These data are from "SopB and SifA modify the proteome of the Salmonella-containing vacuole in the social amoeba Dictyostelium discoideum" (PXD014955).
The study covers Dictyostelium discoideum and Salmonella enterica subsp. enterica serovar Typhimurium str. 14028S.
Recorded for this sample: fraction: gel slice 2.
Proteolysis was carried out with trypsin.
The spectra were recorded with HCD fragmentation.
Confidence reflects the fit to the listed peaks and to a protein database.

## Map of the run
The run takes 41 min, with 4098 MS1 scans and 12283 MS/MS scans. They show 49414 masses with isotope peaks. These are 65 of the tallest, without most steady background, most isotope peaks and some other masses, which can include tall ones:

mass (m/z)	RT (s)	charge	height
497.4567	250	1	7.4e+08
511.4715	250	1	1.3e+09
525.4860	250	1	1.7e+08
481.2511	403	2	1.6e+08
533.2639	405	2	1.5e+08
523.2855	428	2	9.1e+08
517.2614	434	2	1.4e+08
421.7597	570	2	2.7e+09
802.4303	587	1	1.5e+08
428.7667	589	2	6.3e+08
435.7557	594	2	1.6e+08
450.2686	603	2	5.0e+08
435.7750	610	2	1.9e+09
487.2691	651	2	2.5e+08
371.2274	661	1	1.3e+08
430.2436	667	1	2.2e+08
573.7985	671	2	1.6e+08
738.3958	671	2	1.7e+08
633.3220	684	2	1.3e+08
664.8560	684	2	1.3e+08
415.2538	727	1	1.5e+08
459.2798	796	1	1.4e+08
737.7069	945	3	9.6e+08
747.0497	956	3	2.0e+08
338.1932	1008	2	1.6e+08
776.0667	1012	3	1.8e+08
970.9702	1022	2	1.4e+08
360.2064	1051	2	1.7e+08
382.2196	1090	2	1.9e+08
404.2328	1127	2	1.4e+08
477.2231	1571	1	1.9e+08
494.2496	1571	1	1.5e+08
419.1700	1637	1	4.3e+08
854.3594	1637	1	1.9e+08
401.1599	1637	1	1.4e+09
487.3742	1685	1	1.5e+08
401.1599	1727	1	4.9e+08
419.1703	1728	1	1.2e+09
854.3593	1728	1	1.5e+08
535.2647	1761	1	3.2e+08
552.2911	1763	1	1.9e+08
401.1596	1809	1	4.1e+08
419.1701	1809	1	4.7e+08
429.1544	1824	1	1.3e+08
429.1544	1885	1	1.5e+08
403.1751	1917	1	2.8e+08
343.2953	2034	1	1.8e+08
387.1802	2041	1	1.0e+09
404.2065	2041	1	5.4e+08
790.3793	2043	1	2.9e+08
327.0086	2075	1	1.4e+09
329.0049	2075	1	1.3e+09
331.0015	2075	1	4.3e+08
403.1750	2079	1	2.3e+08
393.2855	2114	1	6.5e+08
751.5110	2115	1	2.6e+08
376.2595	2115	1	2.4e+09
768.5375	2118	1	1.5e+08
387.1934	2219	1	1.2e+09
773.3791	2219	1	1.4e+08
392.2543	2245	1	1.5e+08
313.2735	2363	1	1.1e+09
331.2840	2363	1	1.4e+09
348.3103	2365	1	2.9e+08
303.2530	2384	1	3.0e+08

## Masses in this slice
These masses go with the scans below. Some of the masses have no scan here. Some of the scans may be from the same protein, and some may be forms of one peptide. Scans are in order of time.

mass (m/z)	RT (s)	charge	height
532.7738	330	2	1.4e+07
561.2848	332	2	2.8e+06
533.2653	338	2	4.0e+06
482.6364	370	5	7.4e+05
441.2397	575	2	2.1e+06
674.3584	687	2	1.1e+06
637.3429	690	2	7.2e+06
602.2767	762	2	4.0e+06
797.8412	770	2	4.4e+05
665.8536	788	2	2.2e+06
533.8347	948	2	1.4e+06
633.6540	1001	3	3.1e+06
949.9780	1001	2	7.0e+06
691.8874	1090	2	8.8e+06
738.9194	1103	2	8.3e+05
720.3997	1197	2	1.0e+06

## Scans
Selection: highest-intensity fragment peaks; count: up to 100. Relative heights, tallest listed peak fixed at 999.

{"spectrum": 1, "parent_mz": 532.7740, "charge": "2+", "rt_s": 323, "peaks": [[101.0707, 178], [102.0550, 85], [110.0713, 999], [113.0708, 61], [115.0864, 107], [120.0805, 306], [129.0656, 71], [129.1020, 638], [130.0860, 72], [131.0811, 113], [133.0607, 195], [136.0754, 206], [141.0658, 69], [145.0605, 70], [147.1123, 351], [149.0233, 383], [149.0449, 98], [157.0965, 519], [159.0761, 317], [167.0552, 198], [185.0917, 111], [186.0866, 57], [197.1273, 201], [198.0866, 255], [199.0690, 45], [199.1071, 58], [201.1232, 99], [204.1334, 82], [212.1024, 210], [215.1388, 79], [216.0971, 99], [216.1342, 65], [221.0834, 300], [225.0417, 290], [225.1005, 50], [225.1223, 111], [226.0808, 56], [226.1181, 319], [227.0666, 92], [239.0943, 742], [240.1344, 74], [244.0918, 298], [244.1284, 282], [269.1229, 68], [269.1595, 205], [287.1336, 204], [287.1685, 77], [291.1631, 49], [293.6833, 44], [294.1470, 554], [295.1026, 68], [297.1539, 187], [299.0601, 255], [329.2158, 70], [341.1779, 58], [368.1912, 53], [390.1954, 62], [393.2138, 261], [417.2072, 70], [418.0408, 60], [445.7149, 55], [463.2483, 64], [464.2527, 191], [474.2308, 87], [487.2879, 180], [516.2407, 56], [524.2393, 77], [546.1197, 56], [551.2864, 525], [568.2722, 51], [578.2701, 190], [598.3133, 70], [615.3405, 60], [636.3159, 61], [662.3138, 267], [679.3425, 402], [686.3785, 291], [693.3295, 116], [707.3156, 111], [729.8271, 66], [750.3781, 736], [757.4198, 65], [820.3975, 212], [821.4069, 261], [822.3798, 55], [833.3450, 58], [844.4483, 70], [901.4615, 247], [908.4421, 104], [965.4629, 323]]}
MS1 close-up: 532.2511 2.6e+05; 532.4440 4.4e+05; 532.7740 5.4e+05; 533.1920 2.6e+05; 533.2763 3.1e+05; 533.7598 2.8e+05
Marked peaks: 750.3781 is y7 | 129.1020 is a2 | 294.1470 is y2 | 551.2864 is y5 | 157.0965 is b2 | 679.3425 is y6 | 147.1123 is y1 | 965.4629 is y10 | 226.1181 is b3-H2O | 686.3785 is y7-CH4SO | 244.1284 is b3 | 662.3138 is y6-NH3 | 393.2138 is y3 | 821.4069 is y8 | 198.0866 is internal-GSA-H2O | 287.1336 is internal-AQS | 464.2527 is y4 | 297.1539 is b4-H2O | 487.2879 is y5-CH4SO | 101.0707 is Q immonium | 908.4421 is y9 | 216.0971 is internal-GSA | 474.2308 is y10-H2O++ | 130.0860 is y1-NH3 | 329.2158 is y3-CH4SO | 844.4483 is y9-CH4SO | 269.1229 is internal-AQS-H2O | 757.4198 is y8-CH4SO | 216.1342 is a3 | 615.3405 is y6-CH4SO | 368.1912 is b5-H2O
Possible identities:
1. VGSAAQSAVM[Oxidation]K: secure
From: ATP synthase subunit alpha, mitochondrial (atp1, Q9XPJ9)

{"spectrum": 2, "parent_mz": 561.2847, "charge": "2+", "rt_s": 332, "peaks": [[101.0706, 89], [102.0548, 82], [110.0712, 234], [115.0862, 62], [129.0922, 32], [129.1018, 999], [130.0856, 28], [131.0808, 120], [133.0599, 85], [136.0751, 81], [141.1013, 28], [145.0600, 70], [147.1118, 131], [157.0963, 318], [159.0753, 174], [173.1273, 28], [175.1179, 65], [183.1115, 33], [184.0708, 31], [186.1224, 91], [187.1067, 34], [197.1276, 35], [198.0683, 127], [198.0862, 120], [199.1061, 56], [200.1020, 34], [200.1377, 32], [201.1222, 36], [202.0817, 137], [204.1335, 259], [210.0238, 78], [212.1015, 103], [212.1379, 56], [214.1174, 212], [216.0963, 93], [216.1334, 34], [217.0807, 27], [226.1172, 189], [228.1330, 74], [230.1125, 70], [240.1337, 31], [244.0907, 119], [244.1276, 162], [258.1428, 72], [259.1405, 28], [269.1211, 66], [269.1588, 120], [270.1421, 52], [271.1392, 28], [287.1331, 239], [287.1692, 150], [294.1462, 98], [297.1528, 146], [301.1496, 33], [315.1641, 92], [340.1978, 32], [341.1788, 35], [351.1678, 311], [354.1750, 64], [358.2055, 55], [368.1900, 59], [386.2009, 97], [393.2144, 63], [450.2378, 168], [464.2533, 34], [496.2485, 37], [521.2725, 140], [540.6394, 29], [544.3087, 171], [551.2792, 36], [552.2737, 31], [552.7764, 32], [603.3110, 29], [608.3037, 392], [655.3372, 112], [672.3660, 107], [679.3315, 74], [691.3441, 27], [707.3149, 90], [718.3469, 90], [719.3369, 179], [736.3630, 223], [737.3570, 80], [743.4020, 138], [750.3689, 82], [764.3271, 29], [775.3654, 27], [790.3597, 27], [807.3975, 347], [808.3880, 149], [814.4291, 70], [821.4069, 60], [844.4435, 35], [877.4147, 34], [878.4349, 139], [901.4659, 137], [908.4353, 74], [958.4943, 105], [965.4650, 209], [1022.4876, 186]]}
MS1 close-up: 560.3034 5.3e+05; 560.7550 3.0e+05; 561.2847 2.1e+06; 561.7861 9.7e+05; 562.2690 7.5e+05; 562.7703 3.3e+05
Marked peaks: -
Possible identities: unidentified

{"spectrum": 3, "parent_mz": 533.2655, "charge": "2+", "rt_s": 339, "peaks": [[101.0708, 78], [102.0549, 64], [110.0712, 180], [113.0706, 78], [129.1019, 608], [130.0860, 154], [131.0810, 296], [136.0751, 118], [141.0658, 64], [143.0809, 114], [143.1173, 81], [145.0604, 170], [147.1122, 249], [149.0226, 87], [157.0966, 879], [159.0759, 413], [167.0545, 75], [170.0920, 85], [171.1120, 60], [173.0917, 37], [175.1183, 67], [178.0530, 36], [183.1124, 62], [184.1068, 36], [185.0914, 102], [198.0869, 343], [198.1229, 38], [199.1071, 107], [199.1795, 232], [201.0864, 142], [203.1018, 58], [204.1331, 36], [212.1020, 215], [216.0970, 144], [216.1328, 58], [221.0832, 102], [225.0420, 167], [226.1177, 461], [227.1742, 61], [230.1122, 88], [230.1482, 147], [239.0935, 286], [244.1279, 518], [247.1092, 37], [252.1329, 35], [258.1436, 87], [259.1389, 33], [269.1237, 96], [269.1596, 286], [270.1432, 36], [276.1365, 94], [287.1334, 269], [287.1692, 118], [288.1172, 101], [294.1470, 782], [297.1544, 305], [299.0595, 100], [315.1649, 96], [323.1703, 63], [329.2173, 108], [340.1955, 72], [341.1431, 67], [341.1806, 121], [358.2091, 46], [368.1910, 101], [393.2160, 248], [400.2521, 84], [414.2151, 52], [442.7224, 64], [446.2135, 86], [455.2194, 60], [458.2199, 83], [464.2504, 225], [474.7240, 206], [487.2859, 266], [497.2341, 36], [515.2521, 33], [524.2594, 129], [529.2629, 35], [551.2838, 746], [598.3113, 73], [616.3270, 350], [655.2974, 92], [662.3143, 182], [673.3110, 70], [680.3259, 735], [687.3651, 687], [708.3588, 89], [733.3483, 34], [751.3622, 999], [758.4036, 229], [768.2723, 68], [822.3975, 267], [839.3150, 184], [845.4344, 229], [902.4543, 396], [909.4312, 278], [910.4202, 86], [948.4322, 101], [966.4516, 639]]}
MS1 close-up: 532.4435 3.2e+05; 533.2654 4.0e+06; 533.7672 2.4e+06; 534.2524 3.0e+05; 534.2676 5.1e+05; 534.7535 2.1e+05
Against scan 1, the neutral mass is about 0.98 Da heavier. Recurring here: that scan's b2, b3, y1, y2, y3, y4 and y5. Shifted by that mass: that scan's y6 to 680.3259, y7 to 751.3622, y8 to 822.3975, y9 to 909.4312, y10 to 966.4516.
Marked peaks: 751.3622 is y7 | 157.0966 is b2 | 294.1470 is y2 | 551.2838 is y5 | 680.3259 is y6 | 687.3651 is y7-CH4SO | 966.4516 is y10 | 129.1019 is a2 | 244.1279 is b3 | 226.1177 is b3-H2O | 159.0759 is internal-SA | 902.4543 is y10-CH4SO | 616.3270 is y6-CH4SO | 198.0869 is internal-GSA-H2O | 297.1544 is b4-H2O | 131.0810 is internal-SA-CO | 909.4312 is y9 | 287.1334 is internal-GSAA | 822.3975 is y8 | 487.2859 is y5-CH4SO | 147.1122 is y1 | 393.2160 is y3 | 845.4344 is y9-CH4SO | 758.4036 is y8-CH4SO | 464.2504 is y4 | 212.1020 is internal-SAA-H2O | 474.7240 is y10-H2O++ | 662.3143 is y6-H2O | 145.0604 is internal-GS | 130.0860 is y1-NH3 | 230.1482 is y2-CH4SO | 216.0970 is internal-GSA | 201.0864 is internal-AQ[Deamidated] | 524.2594 is prec-H2O++ | 287.1692 is a4 | 143.0809 is internal-AA | 329.2173 is y3-CH4SO | 288.1172 is internal-AQ[Deamidated]S | 368.1910 is b5-H2O | 315.1649 is b4 | 276.1365 is y2-H2O | 655.2974 is b8-H2O | 230.1122 is internal-SAA | 258.1436 is internal-SAV | 446.2135 is y9-H2O++ | 400.2521 is y4-CH4SO | 143.1173 is internal-AV-CO | 673.3110 is b8 | 141.0658 is internal-SA-H2O | 171.1120 is internal-AV | 455.2194 is y9++ | 216.1328 is a3 | 247.1092 is internal-VM[Oxidation] | 173.0917 is internal-AQ[Deamidated]-CO | 497.2341 is b6-H2O | 733.3483 is y7-H2O
Possible identities:
1. VGSAAQ[Deamidated]SAVM[Oxidation]K: secure
From: ATP synthase subunit alpha, mitochondrial (atp1, Q9XPJ9)

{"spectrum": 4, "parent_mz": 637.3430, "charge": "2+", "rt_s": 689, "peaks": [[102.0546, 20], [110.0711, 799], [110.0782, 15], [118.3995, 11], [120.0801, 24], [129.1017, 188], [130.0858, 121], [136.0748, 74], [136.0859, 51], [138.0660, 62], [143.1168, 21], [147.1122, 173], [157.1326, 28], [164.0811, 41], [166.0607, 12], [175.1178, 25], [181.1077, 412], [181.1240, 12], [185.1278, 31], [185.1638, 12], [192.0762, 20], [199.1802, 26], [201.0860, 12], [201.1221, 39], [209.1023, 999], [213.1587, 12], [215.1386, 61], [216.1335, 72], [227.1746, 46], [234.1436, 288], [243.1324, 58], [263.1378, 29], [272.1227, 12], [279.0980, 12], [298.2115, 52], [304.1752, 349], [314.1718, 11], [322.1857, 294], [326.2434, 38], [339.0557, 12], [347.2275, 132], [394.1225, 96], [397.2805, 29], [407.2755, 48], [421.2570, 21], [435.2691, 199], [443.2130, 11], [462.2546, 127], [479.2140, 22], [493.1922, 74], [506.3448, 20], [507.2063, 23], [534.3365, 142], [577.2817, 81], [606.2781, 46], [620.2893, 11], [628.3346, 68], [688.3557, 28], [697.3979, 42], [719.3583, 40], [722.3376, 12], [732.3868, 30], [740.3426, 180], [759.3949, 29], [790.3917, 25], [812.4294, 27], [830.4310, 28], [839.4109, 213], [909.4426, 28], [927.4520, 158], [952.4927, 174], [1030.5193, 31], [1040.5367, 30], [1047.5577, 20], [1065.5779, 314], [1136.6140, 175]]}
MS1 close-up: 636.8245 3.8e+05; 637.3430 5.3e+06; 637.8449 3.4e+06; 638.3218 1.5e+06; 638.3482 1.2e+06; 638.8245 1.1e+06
Marked peaks: 209.1023 is b2 | 110.0711 is H immonium | 181.1077 is a2 | 304.1752 is b3-H2O | 1065.5779 is y9 | 322.1857 is b3 | 234.1436 is y2 | 839.4109 is y7 | 435.2691 is b4 | 129.1017 is y1-H2O | 740.3426 is y6 | 1136.6140 is y10 | 952.4927 is y8 | 147.1122 is y1 | 927.4520 is b8 | 534.3365 is b5 | 347.2275 is y3 | 462.2546 is y4 | 130.0858 is y1-NH3 | 394.1225 is internal-YDD | 577.2817 is y5 | 136.0748 is Y immonium | 493.1922 is internal-VYDD | 216.1335 is y2-H2O | 628.3346 is prec-H2O++ | 298.2115 is internal-ALI | 407.2755 is a4 | 227.1746 is internal-LI | 697.3979 is b6 | 201.1221 is internal-LS | 326.2434 is internal-LIV | 185.1278 is internal-AL | 1040.5367 is b9 | 397.2805 is internal-ALIV | 263.1378 is internal-VY | 157.1326 is internal-AL-CO | 909.4426 is b8-H2O | 812.4294 is b7 | 199.1802 is internal-LI-CO | 507.2063 is internal-YDDL | 1047.5577 is y9-H2O | 506.3448 is a5 | 185.1638 is internal-IV-CO | 722.3376 is y6-H2O | 279.0980 is internal-YD | 213.1587 is internal-IV
Possible identities:
1. HALIVYDDLSK: secure
From: ATP synthase subunit alpha, mitochondrial (atp1, Q9XPJ9)

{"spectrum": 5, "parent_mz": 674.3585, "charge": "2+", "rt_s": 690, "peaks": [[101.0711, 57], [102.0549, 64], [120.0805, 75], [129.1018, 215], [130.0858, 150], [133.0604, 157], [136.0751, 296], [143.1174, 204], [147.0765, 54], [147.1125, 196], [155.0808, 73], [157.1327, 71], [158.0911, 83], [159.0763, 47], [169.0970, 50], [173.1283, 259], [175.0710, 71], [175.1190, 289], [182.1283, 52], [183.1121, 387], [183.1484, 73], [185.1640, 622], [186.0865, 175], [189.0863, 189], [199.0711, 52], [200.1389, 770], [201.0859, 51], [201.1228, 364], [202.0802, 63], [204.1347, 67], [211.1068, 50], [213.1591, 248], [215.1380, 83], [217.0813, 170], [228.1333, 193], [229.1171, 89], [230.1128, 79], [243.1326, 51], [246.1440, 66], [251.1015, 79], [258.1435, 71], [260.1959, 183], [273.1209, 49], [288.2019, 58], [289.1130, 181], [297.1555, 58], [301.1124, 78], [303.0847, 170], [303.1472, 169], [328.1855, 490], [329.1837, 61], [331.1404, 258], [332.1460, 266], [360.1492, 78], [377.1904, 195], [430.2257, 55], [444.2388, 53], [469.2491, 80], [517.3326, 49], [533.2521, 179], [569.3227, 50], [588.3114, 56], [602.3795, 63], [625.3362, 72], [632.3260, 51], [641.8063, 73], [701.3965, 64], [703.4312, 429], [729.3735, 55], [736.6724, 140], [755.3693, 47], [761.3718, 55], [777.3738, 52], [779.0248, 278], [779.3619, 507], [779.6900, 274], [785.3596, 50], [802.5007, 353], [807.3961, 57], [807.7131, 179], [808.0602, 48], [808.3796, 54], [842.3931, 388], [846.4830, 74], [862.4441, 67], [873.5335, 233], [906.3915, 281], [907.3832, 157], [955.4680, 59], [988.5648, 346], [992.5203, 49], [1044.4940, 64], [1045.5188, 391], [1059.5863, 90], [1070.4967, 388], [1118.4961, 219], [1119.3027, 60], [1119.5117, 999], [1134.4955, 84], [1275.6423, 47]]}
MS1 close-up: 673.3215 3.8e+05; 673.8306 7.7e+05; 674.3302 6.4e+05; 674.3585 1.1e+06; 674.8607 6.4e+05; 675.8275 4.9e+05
Marked peaks: 703.4312 is y6 | 1070.4967 is b11-H2O | 802.5007 is y7 | 988.5648 is y9 | 873.5335 is y8 | 129.1018 is y1-H2O | 147.1125 is y1 | 260.1959 is y2 | 289.1130 is b3 | 130.0858 is y1-NH3 | 360.1492 is b4 | 175.0710 is b2 | 602.3795 is y5 | 101.0711 is Q immonium | 147.0765 is a2
Possible identities:
1. SSNADAVTTQILK: secure
From: ATP synthase subunit alpha, mitochondrial (atp1, Q9XPJ9)

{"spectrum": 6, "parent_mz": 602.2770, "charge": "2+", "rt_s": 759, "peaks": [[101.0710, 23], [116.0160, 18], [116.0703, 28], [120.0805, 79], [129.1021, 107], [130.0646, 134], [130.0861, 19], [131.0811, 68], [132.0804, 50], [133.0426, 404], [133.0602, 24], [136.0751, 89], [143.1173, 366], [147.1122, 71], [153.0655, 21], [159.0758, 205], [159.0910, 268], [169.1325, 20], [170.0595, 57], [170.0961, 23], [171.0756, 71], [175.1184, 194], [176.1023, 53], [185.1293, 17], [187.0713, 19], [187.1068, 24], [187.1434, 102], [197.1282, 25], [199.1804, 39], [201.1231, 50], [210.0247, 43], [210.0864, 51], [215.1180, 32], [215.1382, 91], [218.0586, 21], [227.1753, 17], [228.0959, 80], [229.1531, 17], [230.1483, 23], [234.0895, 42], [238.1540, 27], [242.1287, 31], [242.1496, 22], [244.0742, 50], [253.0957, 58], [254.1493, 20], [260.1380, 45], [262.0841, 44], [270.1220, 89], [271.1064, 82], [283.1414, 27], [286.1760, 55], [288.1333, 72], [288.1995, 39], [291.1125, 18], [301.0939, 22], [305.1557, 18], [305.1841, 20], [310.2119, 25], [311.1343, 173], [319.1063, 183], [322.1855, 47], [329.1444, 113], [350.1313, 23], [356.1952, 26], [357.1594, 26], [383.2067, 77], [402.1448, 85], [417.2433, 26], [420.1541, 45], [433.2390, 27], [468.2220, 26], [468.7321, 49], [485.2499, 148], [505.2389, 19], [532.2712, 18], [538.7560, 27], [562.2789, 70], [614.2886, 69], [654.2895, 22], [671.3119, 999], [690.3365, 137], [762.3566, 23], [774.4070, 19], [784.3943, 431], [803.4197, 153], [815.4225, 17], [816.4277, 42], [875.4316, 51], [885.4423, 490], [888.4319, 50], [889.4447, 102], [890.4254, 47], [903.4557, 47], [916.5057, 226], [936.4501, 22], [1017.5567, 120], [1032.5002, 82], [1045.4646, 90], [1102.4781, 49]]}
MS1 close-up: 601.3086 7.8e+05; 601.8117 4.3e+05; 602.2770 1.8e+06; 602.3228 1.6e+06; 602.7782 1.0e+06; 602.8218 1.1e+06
Marked peaks: 671.3119 is y5 | 885.4423 is y7 | 784.3943 is y6 | 133.0426 is C(cam) immonium | 159.0758 is b2 | 175.1184 is y1 | 319.1063 is b3 | 485.2499 is y3 | 187.1434 is internal-TI-CO | 215.1382 is internal-TI | 1045.4646 is y8 | 136.0751 is Y immonium | 402.1448 is b4-H2O | 120.0805 is F immonium | 614.2886 is y4 | 131.0811 is a2 | 244.0742 is internal-C[Carbamidomethyl]T-H2O | 322.1855 is y2 | 420.1541 is b4 | 262.0841 is internal-C[Carbamidomethyl]T | 234.0895 is internal-C[Carbamidomethyl]T-CO | 468.2220 is y3-NH3 | 197.1282 is internal-TI-H2O | 350.1313 is internal-GEY | 301.0939 is b3-H2O | 654.2895 is y5-NH3 | 218.0586 is internal-GC[Carbamidomethyl] | 187.0713 is internal-GE | 305.1557 is y2-NH3 | 291.1125 is a3
Possible identities:
1. TGC[Carbamidomethyl]TIGEYFR: secure
From: ATP synthase subunit alpha, mitochondrial (atp1, Q9XPJ9)

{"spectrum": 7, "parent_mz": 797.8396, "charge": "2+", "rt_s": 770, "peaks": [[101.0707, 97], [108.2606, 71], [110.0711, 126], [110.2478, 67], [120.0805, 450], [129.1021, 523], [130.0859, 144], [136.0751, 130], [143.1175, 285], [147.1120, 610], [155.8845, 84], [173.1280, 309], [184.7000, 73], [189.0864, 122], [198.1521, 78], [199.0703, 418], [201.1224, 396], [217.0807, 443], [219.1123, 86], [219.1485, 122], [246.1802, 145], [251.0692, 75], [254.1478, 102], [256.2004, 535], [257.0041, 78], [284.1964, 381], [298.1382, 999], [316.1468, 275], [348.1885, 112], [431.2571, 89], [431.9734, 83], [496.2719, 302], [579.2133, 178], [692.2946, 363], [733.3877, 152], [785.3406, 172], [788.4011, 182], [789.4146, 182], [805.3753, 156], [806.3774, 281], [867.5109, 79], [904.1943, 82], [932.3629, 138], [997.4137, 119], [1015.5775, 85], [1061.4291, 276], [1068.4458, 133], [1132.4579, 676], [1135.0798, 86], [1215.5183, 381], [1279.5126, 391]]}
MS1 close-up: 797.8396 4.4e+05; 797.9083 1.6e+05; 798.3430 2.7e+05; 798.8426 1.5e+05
Marked peaks: 298.1382 is b3-H2O | 1132.4579 is y9 | 147.1120 is y1 | 129.1021 is y1-H2O | 120.0805 is F immonium | 217.0807 is b2 | 199.0703 is b2-H2O | 201.1224 is internal-TV | 1279.5126 is y10 | 173.1280 is internal-TV-CO | 496.2719 is y4 | 1061.4291 is y8 | 316.1468 is b3 | 785.3406 is y6 | 246.1802 is y2 | 130.0859 is y1-NH3 | 932.3629 is y7 | 136.0751 is Y immonium | 189.0864 is a2 | 348.1885 is internal-TVF | 219.1123 is internal-FA
Possible identities:
1. DTVFAEM[Oxidation]C[Carbamidomethyl]Q[Deamidated]SYVK: secure
From: ATP synthase subunit alpha, mitochondrial (atp1, Q9XPJ9)

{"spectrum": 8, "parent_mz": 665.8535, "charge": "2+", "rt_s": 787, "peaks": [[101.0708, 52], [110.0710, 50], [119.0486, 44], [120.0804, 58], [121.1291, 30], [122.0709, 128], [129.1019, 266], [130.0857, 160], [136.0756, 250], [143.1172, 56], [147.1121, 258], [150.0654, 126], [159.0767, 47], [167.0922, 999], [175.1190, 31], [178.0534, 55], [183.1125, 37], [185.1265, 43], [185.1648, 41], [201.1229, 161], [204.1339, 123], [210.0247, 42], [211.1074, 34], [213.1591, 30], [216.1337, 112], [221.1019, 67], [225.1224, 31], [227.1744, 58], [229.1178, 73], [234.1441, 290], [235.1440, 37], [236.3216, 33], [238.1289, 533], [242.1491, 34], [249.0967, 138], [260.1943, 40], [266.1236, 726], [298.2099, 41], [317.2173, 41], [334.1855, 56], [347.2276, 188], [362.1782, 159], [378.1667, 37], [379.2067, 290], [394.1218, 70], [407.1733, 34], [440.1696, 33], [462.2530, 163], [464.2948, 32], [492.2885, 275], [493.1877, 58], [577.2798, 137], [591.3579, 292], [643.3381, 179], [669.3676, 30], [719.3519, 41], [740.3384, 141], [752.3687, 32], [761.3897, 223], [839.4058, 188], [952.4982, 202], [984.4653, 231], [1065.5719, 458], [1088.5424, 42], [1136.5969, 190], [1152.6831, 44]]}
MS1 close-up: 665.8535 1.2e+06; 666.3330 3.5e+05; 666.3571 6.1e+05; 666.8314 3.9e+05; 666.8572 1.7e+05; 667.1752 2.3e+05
Relative to scan 4, this peptide measures about 57.02 Da heavier. Shared peaks include that scan's y2, y3, y4, y5, y6, y7, y8 and y9. Moved by the same mass: scan 4's b2 to 266.1236, b3 to 379.2067, b4 to 492.2885, b5 to 591.3579, b8 to 984.4653.
Marked peaks: 167.0922 is a1 | 266.1236 is b2 | 238.1289 is a2 | 1065.5719 is y9 | 591.3579 is b5 | 234.1441 is y2 | 379.2067 is b3 | 492.2885 is b4 | 129.1019 is y1-H2O | 147.1121 is y1 | 136.0756 is Y immonium | 984.4653 is b8 | 952.4982 is y8 | 839.4058 is y7 | 347.2276 is y3 | 462.2530 is y4 | 201.1229 is internal-LS | 130.0857 is y1-NH3 | 740.3384 is y6 | 577.2798 is y5 | 216.1337 is y2-H2O | 229.1178 is internal-DL | 394.1218 is internal-YDD | 227.1744 is internal-LI | 493.1877 is internal-VYDD | 110.0710 is H immonium | 185.1265 is internal-AL | 298.2099 is internal-ALI | 185.1648 is internal-IV-CO | 183.1125 is internal-LS-H2O | 378.1667 is internal-VYD | 464.2948 is a4 | 213.1591 is internal-IV
Possible identities:
1. [Carbamidomethyl]-HALIVYDDLSK: uncertain
2. H[Carbamidomethyl]ALIVYDDLSK: outside chance
Too few site-determining ions to place the modification firmly.
From: ATP synthase subunit alpha, mitochondrial (atp1, Q9XPJ9), if the peptide is right

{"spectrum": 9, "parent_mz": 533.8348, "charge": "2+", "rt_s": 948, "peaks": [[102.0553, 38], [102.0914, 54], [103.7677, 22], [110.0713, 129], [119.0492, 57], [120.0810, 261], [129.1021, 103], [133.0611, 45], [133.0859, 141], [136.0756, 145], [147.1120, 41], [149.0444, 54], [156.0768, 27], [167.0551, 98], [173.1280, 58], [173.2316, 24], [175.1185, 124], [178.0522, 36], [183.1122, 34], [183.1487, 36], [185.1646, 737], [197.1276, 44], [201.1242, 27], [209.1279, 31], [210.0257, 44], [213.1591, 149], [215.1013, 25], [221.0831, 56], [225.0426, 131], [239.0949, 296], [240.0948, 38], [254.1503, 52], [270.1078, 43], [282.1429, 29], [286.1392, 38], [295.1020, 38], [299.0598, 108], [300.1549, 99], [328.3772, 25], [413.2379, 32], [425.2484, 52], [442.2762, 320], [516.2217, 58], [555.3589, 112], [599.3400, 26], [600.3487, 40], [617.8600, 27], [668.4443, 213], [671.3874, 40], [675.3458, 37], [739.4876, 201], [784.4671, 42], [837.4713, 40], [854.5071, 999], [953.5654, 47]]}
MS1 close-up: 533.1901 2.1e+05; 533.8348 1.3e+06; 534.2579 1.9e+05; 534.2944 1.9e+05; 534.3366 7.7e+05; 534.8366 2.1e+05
Marked peaks: 854.5071 is y8 | 185.1646 is a2 | 442.2762 is y4 | 668.4443 is y6 | 739.4876 is y7 | 213.1591 is b2 | 175.1185 is y1 | 555.3589 is y5 | 300.1549 is internal-DAL | 425.2484 is y4-NH3 | 286.1392 is internal-VDA | 413.2379 is internal-DALL | 215.1013 is internal-VD
Possible identities:
1. IVDALLPIGR: secure
From: ATP synthase subunit alpha, mitochondrial (atp1, Q9XPJ9)

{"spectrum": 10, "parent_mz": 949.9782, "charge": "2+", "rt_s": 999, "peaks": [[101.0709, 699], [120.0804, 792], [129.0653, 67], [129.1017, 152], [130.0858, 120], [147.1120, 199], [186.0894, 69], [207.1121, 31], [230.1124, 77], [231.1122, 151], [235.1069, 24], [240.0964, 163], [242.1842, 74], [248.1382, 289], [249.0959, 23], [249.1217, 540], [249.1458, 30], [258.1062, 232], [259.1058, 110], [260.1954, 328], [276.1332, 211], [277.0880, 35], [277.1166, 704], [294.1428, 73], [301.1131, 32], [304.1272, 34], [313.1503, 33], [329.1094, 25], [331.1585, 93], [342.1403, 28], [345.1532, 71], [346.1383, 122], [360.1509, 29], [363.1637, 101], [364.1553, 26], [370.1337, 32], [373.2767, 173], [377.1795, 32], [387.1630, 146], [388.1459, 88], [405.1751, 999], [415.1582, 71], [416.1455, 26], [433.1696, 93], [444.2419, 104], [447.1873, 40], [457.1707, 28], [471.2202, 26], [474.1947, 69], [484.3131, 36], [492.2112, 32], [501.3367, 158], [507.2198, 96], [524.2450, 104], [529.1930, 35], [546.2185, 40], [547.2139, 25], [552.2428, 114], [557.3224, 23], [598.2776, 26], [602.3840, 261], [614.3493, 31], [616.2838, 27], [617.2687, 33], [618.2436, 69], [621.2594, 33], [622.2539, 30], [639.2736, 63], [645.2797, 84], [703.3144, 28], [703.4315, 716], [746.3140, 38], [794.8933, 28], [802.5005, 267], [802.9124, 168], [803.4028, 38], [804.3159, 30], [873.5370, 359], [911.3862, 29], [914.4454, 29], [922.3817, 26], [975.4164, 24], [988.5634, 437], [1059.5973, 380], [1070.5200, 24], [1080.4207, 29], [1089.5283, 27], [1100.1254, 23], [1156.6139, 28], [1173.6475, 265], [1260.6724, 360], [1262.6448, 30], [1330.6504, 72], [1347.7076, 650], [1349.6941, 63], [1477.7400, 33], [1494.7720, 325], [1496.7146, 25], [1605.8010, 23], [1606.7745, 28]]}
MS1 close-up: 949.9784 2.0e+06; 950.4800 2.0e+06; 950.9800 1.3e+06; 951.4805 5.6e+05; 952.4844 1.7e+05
Relative to scan 5, the neutral mass is about 551.24 Da heavier. Recurring here: scan 5's y1, y2, y5, y6, y7, y8 and y9. Shifted by that mass: scan 5's b4 to 911.3862 (b8 here).
Marked peaks: 405.1751 is b3 | 120.0804 is F immonium | 703.4315 is y6 | 277.1166 is b2 | 101.0709 is Q immonium | 1347.7076 is y13 | 249.1217 is a2 | 988.5634 is y9 | 1059.5973 is y10 | 1260.6724 is y12 | 873.5370 is y8 | 260.1954 is y2 | 1494.7720 is y14 | 248.1382 is internal-QF-CO | 802.5005 is y7 | 1173.6475 is y11 | 602.3840 is y5 | 258.1062 is internal-EQ | 276.1332 is internal-QF | 147.1120 is y1 | 373.2767 is y3 | 802.9124 is y15-H2O++ | 240.0964 is internal-EQ-H2O | 501.3367 is y4 | 129.1017 is y1-H2O | 387.1630 is b3-H2O | 130.0858 is y1-NH3 | 552.2428 is b4 | 259.1058 is b2-H2O | 444.2419 is internal-TTQI | 524.2450 is a4 | 363.1637 is internal-QFS | 331.1585 is internal-TTQ | 388.1459 is b3-NH3 | 230.1124 is internal-TQ | 242.1842 is y2-H2O | 345.1532 is internal-QFS-H2O | 639.2736 is b5 | 803.4028 is y15-NH3++ | 484.3131 is y4-NH3 | 313.1503 is internal-TTQ-H2O | 1477.7400 is y14-NH3 | 621.2594 is b5-H2O | 301.1131 is internal-NAD | 377.1795 is a3 | 207.1121 is internal-FS-CO | 622.2539 is b5-NH3 | 360.1509 is internal-SSNA | 911.3862 is b8 | 1080.4207 is b10-NH3 | 1156.6139 is y11-NH3 | 235.1069 is internal-FS | 1605.8010 is y15-NH3
Possible identities:
1. FEQFSSNADAVTTQILK: secure
From: ATP synthase subunit alpha, mitochondrial (atp1, Q9XPJ9)

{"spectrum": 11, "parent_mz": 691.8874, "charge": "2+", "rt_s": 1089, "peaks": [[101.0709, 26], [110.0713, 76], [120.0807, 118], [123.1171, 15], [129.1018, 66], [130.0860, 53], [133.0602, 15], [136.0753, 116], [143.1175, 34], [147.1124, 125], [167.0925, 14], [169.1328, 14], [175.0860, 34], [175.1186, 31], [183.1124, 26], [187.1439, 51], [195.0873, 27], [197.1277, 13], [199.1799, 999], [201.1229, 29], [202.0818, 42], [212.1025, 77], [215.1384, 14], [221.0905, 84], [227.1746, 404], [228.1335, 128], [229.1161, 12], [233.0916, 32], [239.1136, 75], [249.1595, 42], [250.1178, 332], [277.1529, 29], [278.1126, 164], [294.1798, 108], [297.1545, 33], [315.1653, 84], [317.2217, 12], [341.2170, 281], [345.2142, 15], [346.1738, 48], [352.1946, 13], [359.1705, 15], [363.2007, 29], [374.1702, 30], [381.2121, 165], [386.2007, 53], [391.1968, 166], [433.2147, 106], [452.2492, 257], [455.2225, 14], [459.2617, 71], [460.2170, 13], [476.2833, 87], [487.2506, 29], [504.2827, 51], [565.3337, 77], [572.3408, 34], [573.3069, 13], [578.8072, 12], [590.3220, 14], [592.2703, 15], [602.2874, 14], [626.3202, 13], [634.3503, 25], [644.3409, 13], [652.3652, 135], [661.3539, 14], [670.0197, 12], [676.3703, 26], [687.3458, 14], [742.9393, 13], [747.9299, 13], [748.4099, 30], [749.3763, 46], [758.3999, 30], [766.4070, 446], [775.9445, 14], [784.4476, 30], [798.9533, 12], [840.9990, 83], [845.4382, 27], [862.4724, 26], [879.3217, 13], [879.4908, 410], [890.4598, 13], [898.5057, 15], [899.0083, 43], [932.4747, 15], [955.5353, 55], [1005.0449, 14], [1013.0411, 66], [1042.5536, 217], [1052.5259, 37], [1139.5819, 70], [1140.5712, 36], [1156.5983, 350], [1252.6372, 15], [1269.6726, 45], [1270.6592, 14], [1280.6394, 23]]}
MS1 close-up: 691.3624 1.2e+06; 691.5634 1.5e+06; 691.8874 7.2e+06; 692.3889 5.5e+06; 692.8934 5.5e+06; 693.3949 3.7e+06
Marked peaks: 199.1799 is a2 | 766.4070 is y7 | 879.4908 is y8 | 227.1746 is b2 | 1156.5983 is y10 | 250.1178 is internal-NY-CO | 341.2170 is b3 | 452.2492 is y4 | 1042.5536 is y9 | 391.1968 is internal-LNY | 381.2121 is y3 | 278.1126 is internal-NY | 652.3652 is y6 | 228.1335 is internal-LN | 147.1124 is y1 | 120.0807 is F immonium | 136.0753 is Y immonium | 294.1798 is y2 | 476.2833 is a4 | 315.1653 is internal-INS | 565.3337 is y5 | 129.1018 is y1-H2O | 130.0860 is y1-NH3 | 386.2007 is internal-NSIA | 504.2827 is b4 | 749.3763 is y7-NH3 | 1269.6726 is y11 | 202.0818 is internal-NS | 297.1545 is internal-INS-H2O | 277.1529 is y2-NH3 | 201.1229 is internal-SI | 363.2007 is y3-H2O | 487.2506 is b4-NH3 | 183.1124 is internal-SI-H2O | 862.4724 is y8-NH3 | 634.3503 is y6-H2O | 578.8072 is y10++
Possible identities:
1. LLNYINSIASFK: secure
From: ATP synthase subunit alpha, mitochondrial (atp1, Q9XPJ9)

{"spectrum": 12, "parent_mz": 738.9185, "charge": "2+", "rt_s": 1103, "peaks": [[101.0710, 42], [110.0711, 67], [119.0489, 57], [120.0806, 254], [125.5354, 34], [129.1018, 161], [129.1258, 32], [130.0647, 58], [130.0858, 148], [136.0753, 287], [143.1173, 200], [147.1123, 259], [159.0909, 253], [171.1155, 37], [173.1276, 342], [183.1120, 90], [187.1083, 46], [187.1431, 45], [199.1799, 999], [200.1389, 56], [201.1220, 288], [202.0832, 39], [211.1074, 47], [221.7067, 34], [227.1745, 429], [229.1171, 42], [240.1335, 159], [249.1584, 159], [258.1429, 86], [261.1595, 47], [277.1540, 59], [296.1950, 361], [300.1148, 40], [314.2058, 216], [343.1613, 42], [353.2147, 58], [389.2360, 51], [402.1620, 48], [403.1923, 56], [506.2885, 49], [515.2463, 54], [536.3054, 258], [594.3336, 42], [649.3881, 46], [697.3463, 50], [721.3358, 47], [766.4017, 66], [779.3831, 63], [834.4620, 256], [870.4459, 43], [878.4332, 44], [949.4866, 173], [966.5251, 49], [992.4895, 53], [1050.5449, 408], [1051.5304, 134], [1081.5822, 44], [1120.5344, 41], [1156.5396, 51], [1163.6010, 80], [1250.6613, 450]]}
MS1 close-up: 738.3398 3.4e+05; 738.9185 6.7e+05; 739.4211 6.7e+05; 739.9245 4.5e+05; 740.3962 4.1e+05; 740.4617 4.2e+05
Marked peaks: 199.1799 is a2 | 1250.6613 is y11 | 227.1745 is b2 | 1050.5449 is y9 | 296.1950 is b3-H2O | 173.1276 is internal-IS-CO | 201.1220 is internal-IS | 147.1123 is y1 | 536.3054 is y4 | 834.4620 is y7 | 120.0806 is F immonium | 314.2058 is b3 | 949.4866 is y8 | 129.1018 is y1-H2O | 130.0858 is y1-NH3 | 183.1120 is internal-IS-H2O | 258.1429 is y2-H2O | 389.2360 is y3 | 402.1620 is internal-TDGQ | 261.1595 is internal-IF | 649.3881 is y5 | 101.0710 is Q immonium
Possible identities:
1. IISITDGQIFLEK: secure
From: ATP synthase subunit alpha, mitochondrial (atp1, Q9XPJ9)

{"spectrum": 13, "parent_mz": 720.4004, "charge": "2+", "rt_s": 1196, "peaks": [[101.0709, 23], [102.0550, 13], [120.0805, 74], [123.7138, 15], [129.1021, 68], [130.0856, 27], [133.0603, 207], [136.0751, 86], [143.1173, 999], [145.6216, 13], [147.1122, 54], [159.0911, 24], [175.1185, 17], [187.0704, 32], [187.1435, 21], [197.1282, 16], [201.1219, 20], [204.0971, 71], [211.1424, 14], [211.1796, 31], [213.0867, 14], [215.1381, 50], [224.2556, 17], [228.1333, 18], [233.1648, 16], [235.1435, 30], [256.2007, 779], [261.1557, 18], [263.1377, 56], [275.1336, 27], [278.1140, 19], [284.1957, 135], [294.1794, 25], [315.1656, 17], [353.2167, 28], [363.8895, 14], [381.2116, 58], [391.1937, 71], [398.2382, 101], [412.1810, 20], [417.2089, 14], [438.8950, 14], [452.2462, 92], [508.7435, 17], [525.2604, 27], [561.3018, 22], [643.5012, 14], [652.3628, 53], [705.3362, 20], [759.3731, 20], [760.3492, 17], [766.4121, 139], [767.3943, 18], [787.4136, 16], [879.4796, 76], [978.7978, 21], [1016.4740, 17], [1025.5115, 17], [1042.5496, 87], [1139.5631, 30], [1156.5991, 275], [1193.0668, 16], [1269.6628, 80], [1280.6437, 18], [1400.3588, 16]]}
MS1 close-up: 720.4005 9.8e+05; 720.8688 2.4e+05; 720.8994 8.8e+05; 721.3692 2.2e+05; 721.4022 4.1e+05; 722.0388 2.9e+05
Relative to scan 11, this peptide measures about 57.03 Da heavier. The peaks in common include scan 11's y3, y4, y6, y7, y8, y9, y10 and y11. Moved by the same mass: scan 11's b2 to 284.1957, b3 to 398.2382, b4 to 561.3018.
Marked peaks: 143.1173 is a1 | 256.2007 is a2 | 1156.5991 is y10 | 766.4121 is y7 | 284.1957 is b2 | 398.2382 is b3 | 452.2462 is y4 | 1042.5496 is y9 | 136.0751 is Y immonium | 1269.6628 is y11 | 879.4796 is y8 | 120.0805 is F immonium | 391.1937 is internal-LNY | 129.1021 is y1-H2O | 381.2116 is y3 | 147.1122 is y1 | 652.3628 is y6 | 1139.5631 is y10-NH3 | 130.0856 is y1-NH3 | 294.1794 is y2 | 561.3018 is b4 | 201.1219 is internal-SI | 278.1140 is internal-NY | 228.1333 is internal-LN | 315.1656 is internal-INS
Possible identities:
1. [Carbamidomethyl]-LLNYINSIASFK: probable
From: ATP synthase subunit alpha, mitochondrial (atp1, Q9XPJ9)

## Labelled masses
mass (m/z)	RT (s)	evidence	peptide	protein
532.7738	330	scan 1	VGSAAQSAVM[Oxidation]K	atp1
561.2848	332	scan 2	unassigned	-
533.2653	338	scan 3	VGSAAQ[Deamidated]SAVM[Oxidation]K	atp1
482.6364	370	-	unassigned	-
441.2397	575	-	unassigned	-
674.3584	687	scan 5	SSNADAVTTQILK	atp1
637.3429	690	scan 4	HALIVYDDLSK	atp1
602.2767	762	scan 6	TGC[Carbamidomethyl]TIGEYFR	atp1
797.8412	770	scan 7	DTVFAEM[Oxidation]C[Carbamidomethyl]Q[Deamidated]SYVK	atp1
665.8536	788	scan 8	[Carbamidomethyl]-HALIVYDDLSK (uncertain)	atp1, if the peptide is right
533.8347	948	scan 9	IVDALLPIGR	atp1
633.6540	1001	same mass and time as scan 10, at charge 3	FEQFSSNADAVTTQILK	atp1
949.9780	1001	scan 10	FEQFSSNADAVTTQILK	atp1
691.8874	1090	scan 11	LLNYINSIASFK	atp1
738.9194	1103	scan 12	IISITDGQIFLEK	atp1
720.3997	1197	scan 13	[Carbamidomethyl]-LLNYINSIASFK	atp1

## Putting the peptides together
- Scans 1, 3, 4, 5, 6, 7, 9, 10, 11, 12 and 13: 9 peptides of ATP synthase subunit alpha, mitochondrial (atp1, Q9XPJ9). These scans cover residues 171-180, 261-270, 275-285, 354-366, 386-396, 415-431, 480-491 and 507-519 of its 519 residues. Scan 8 may belong here too.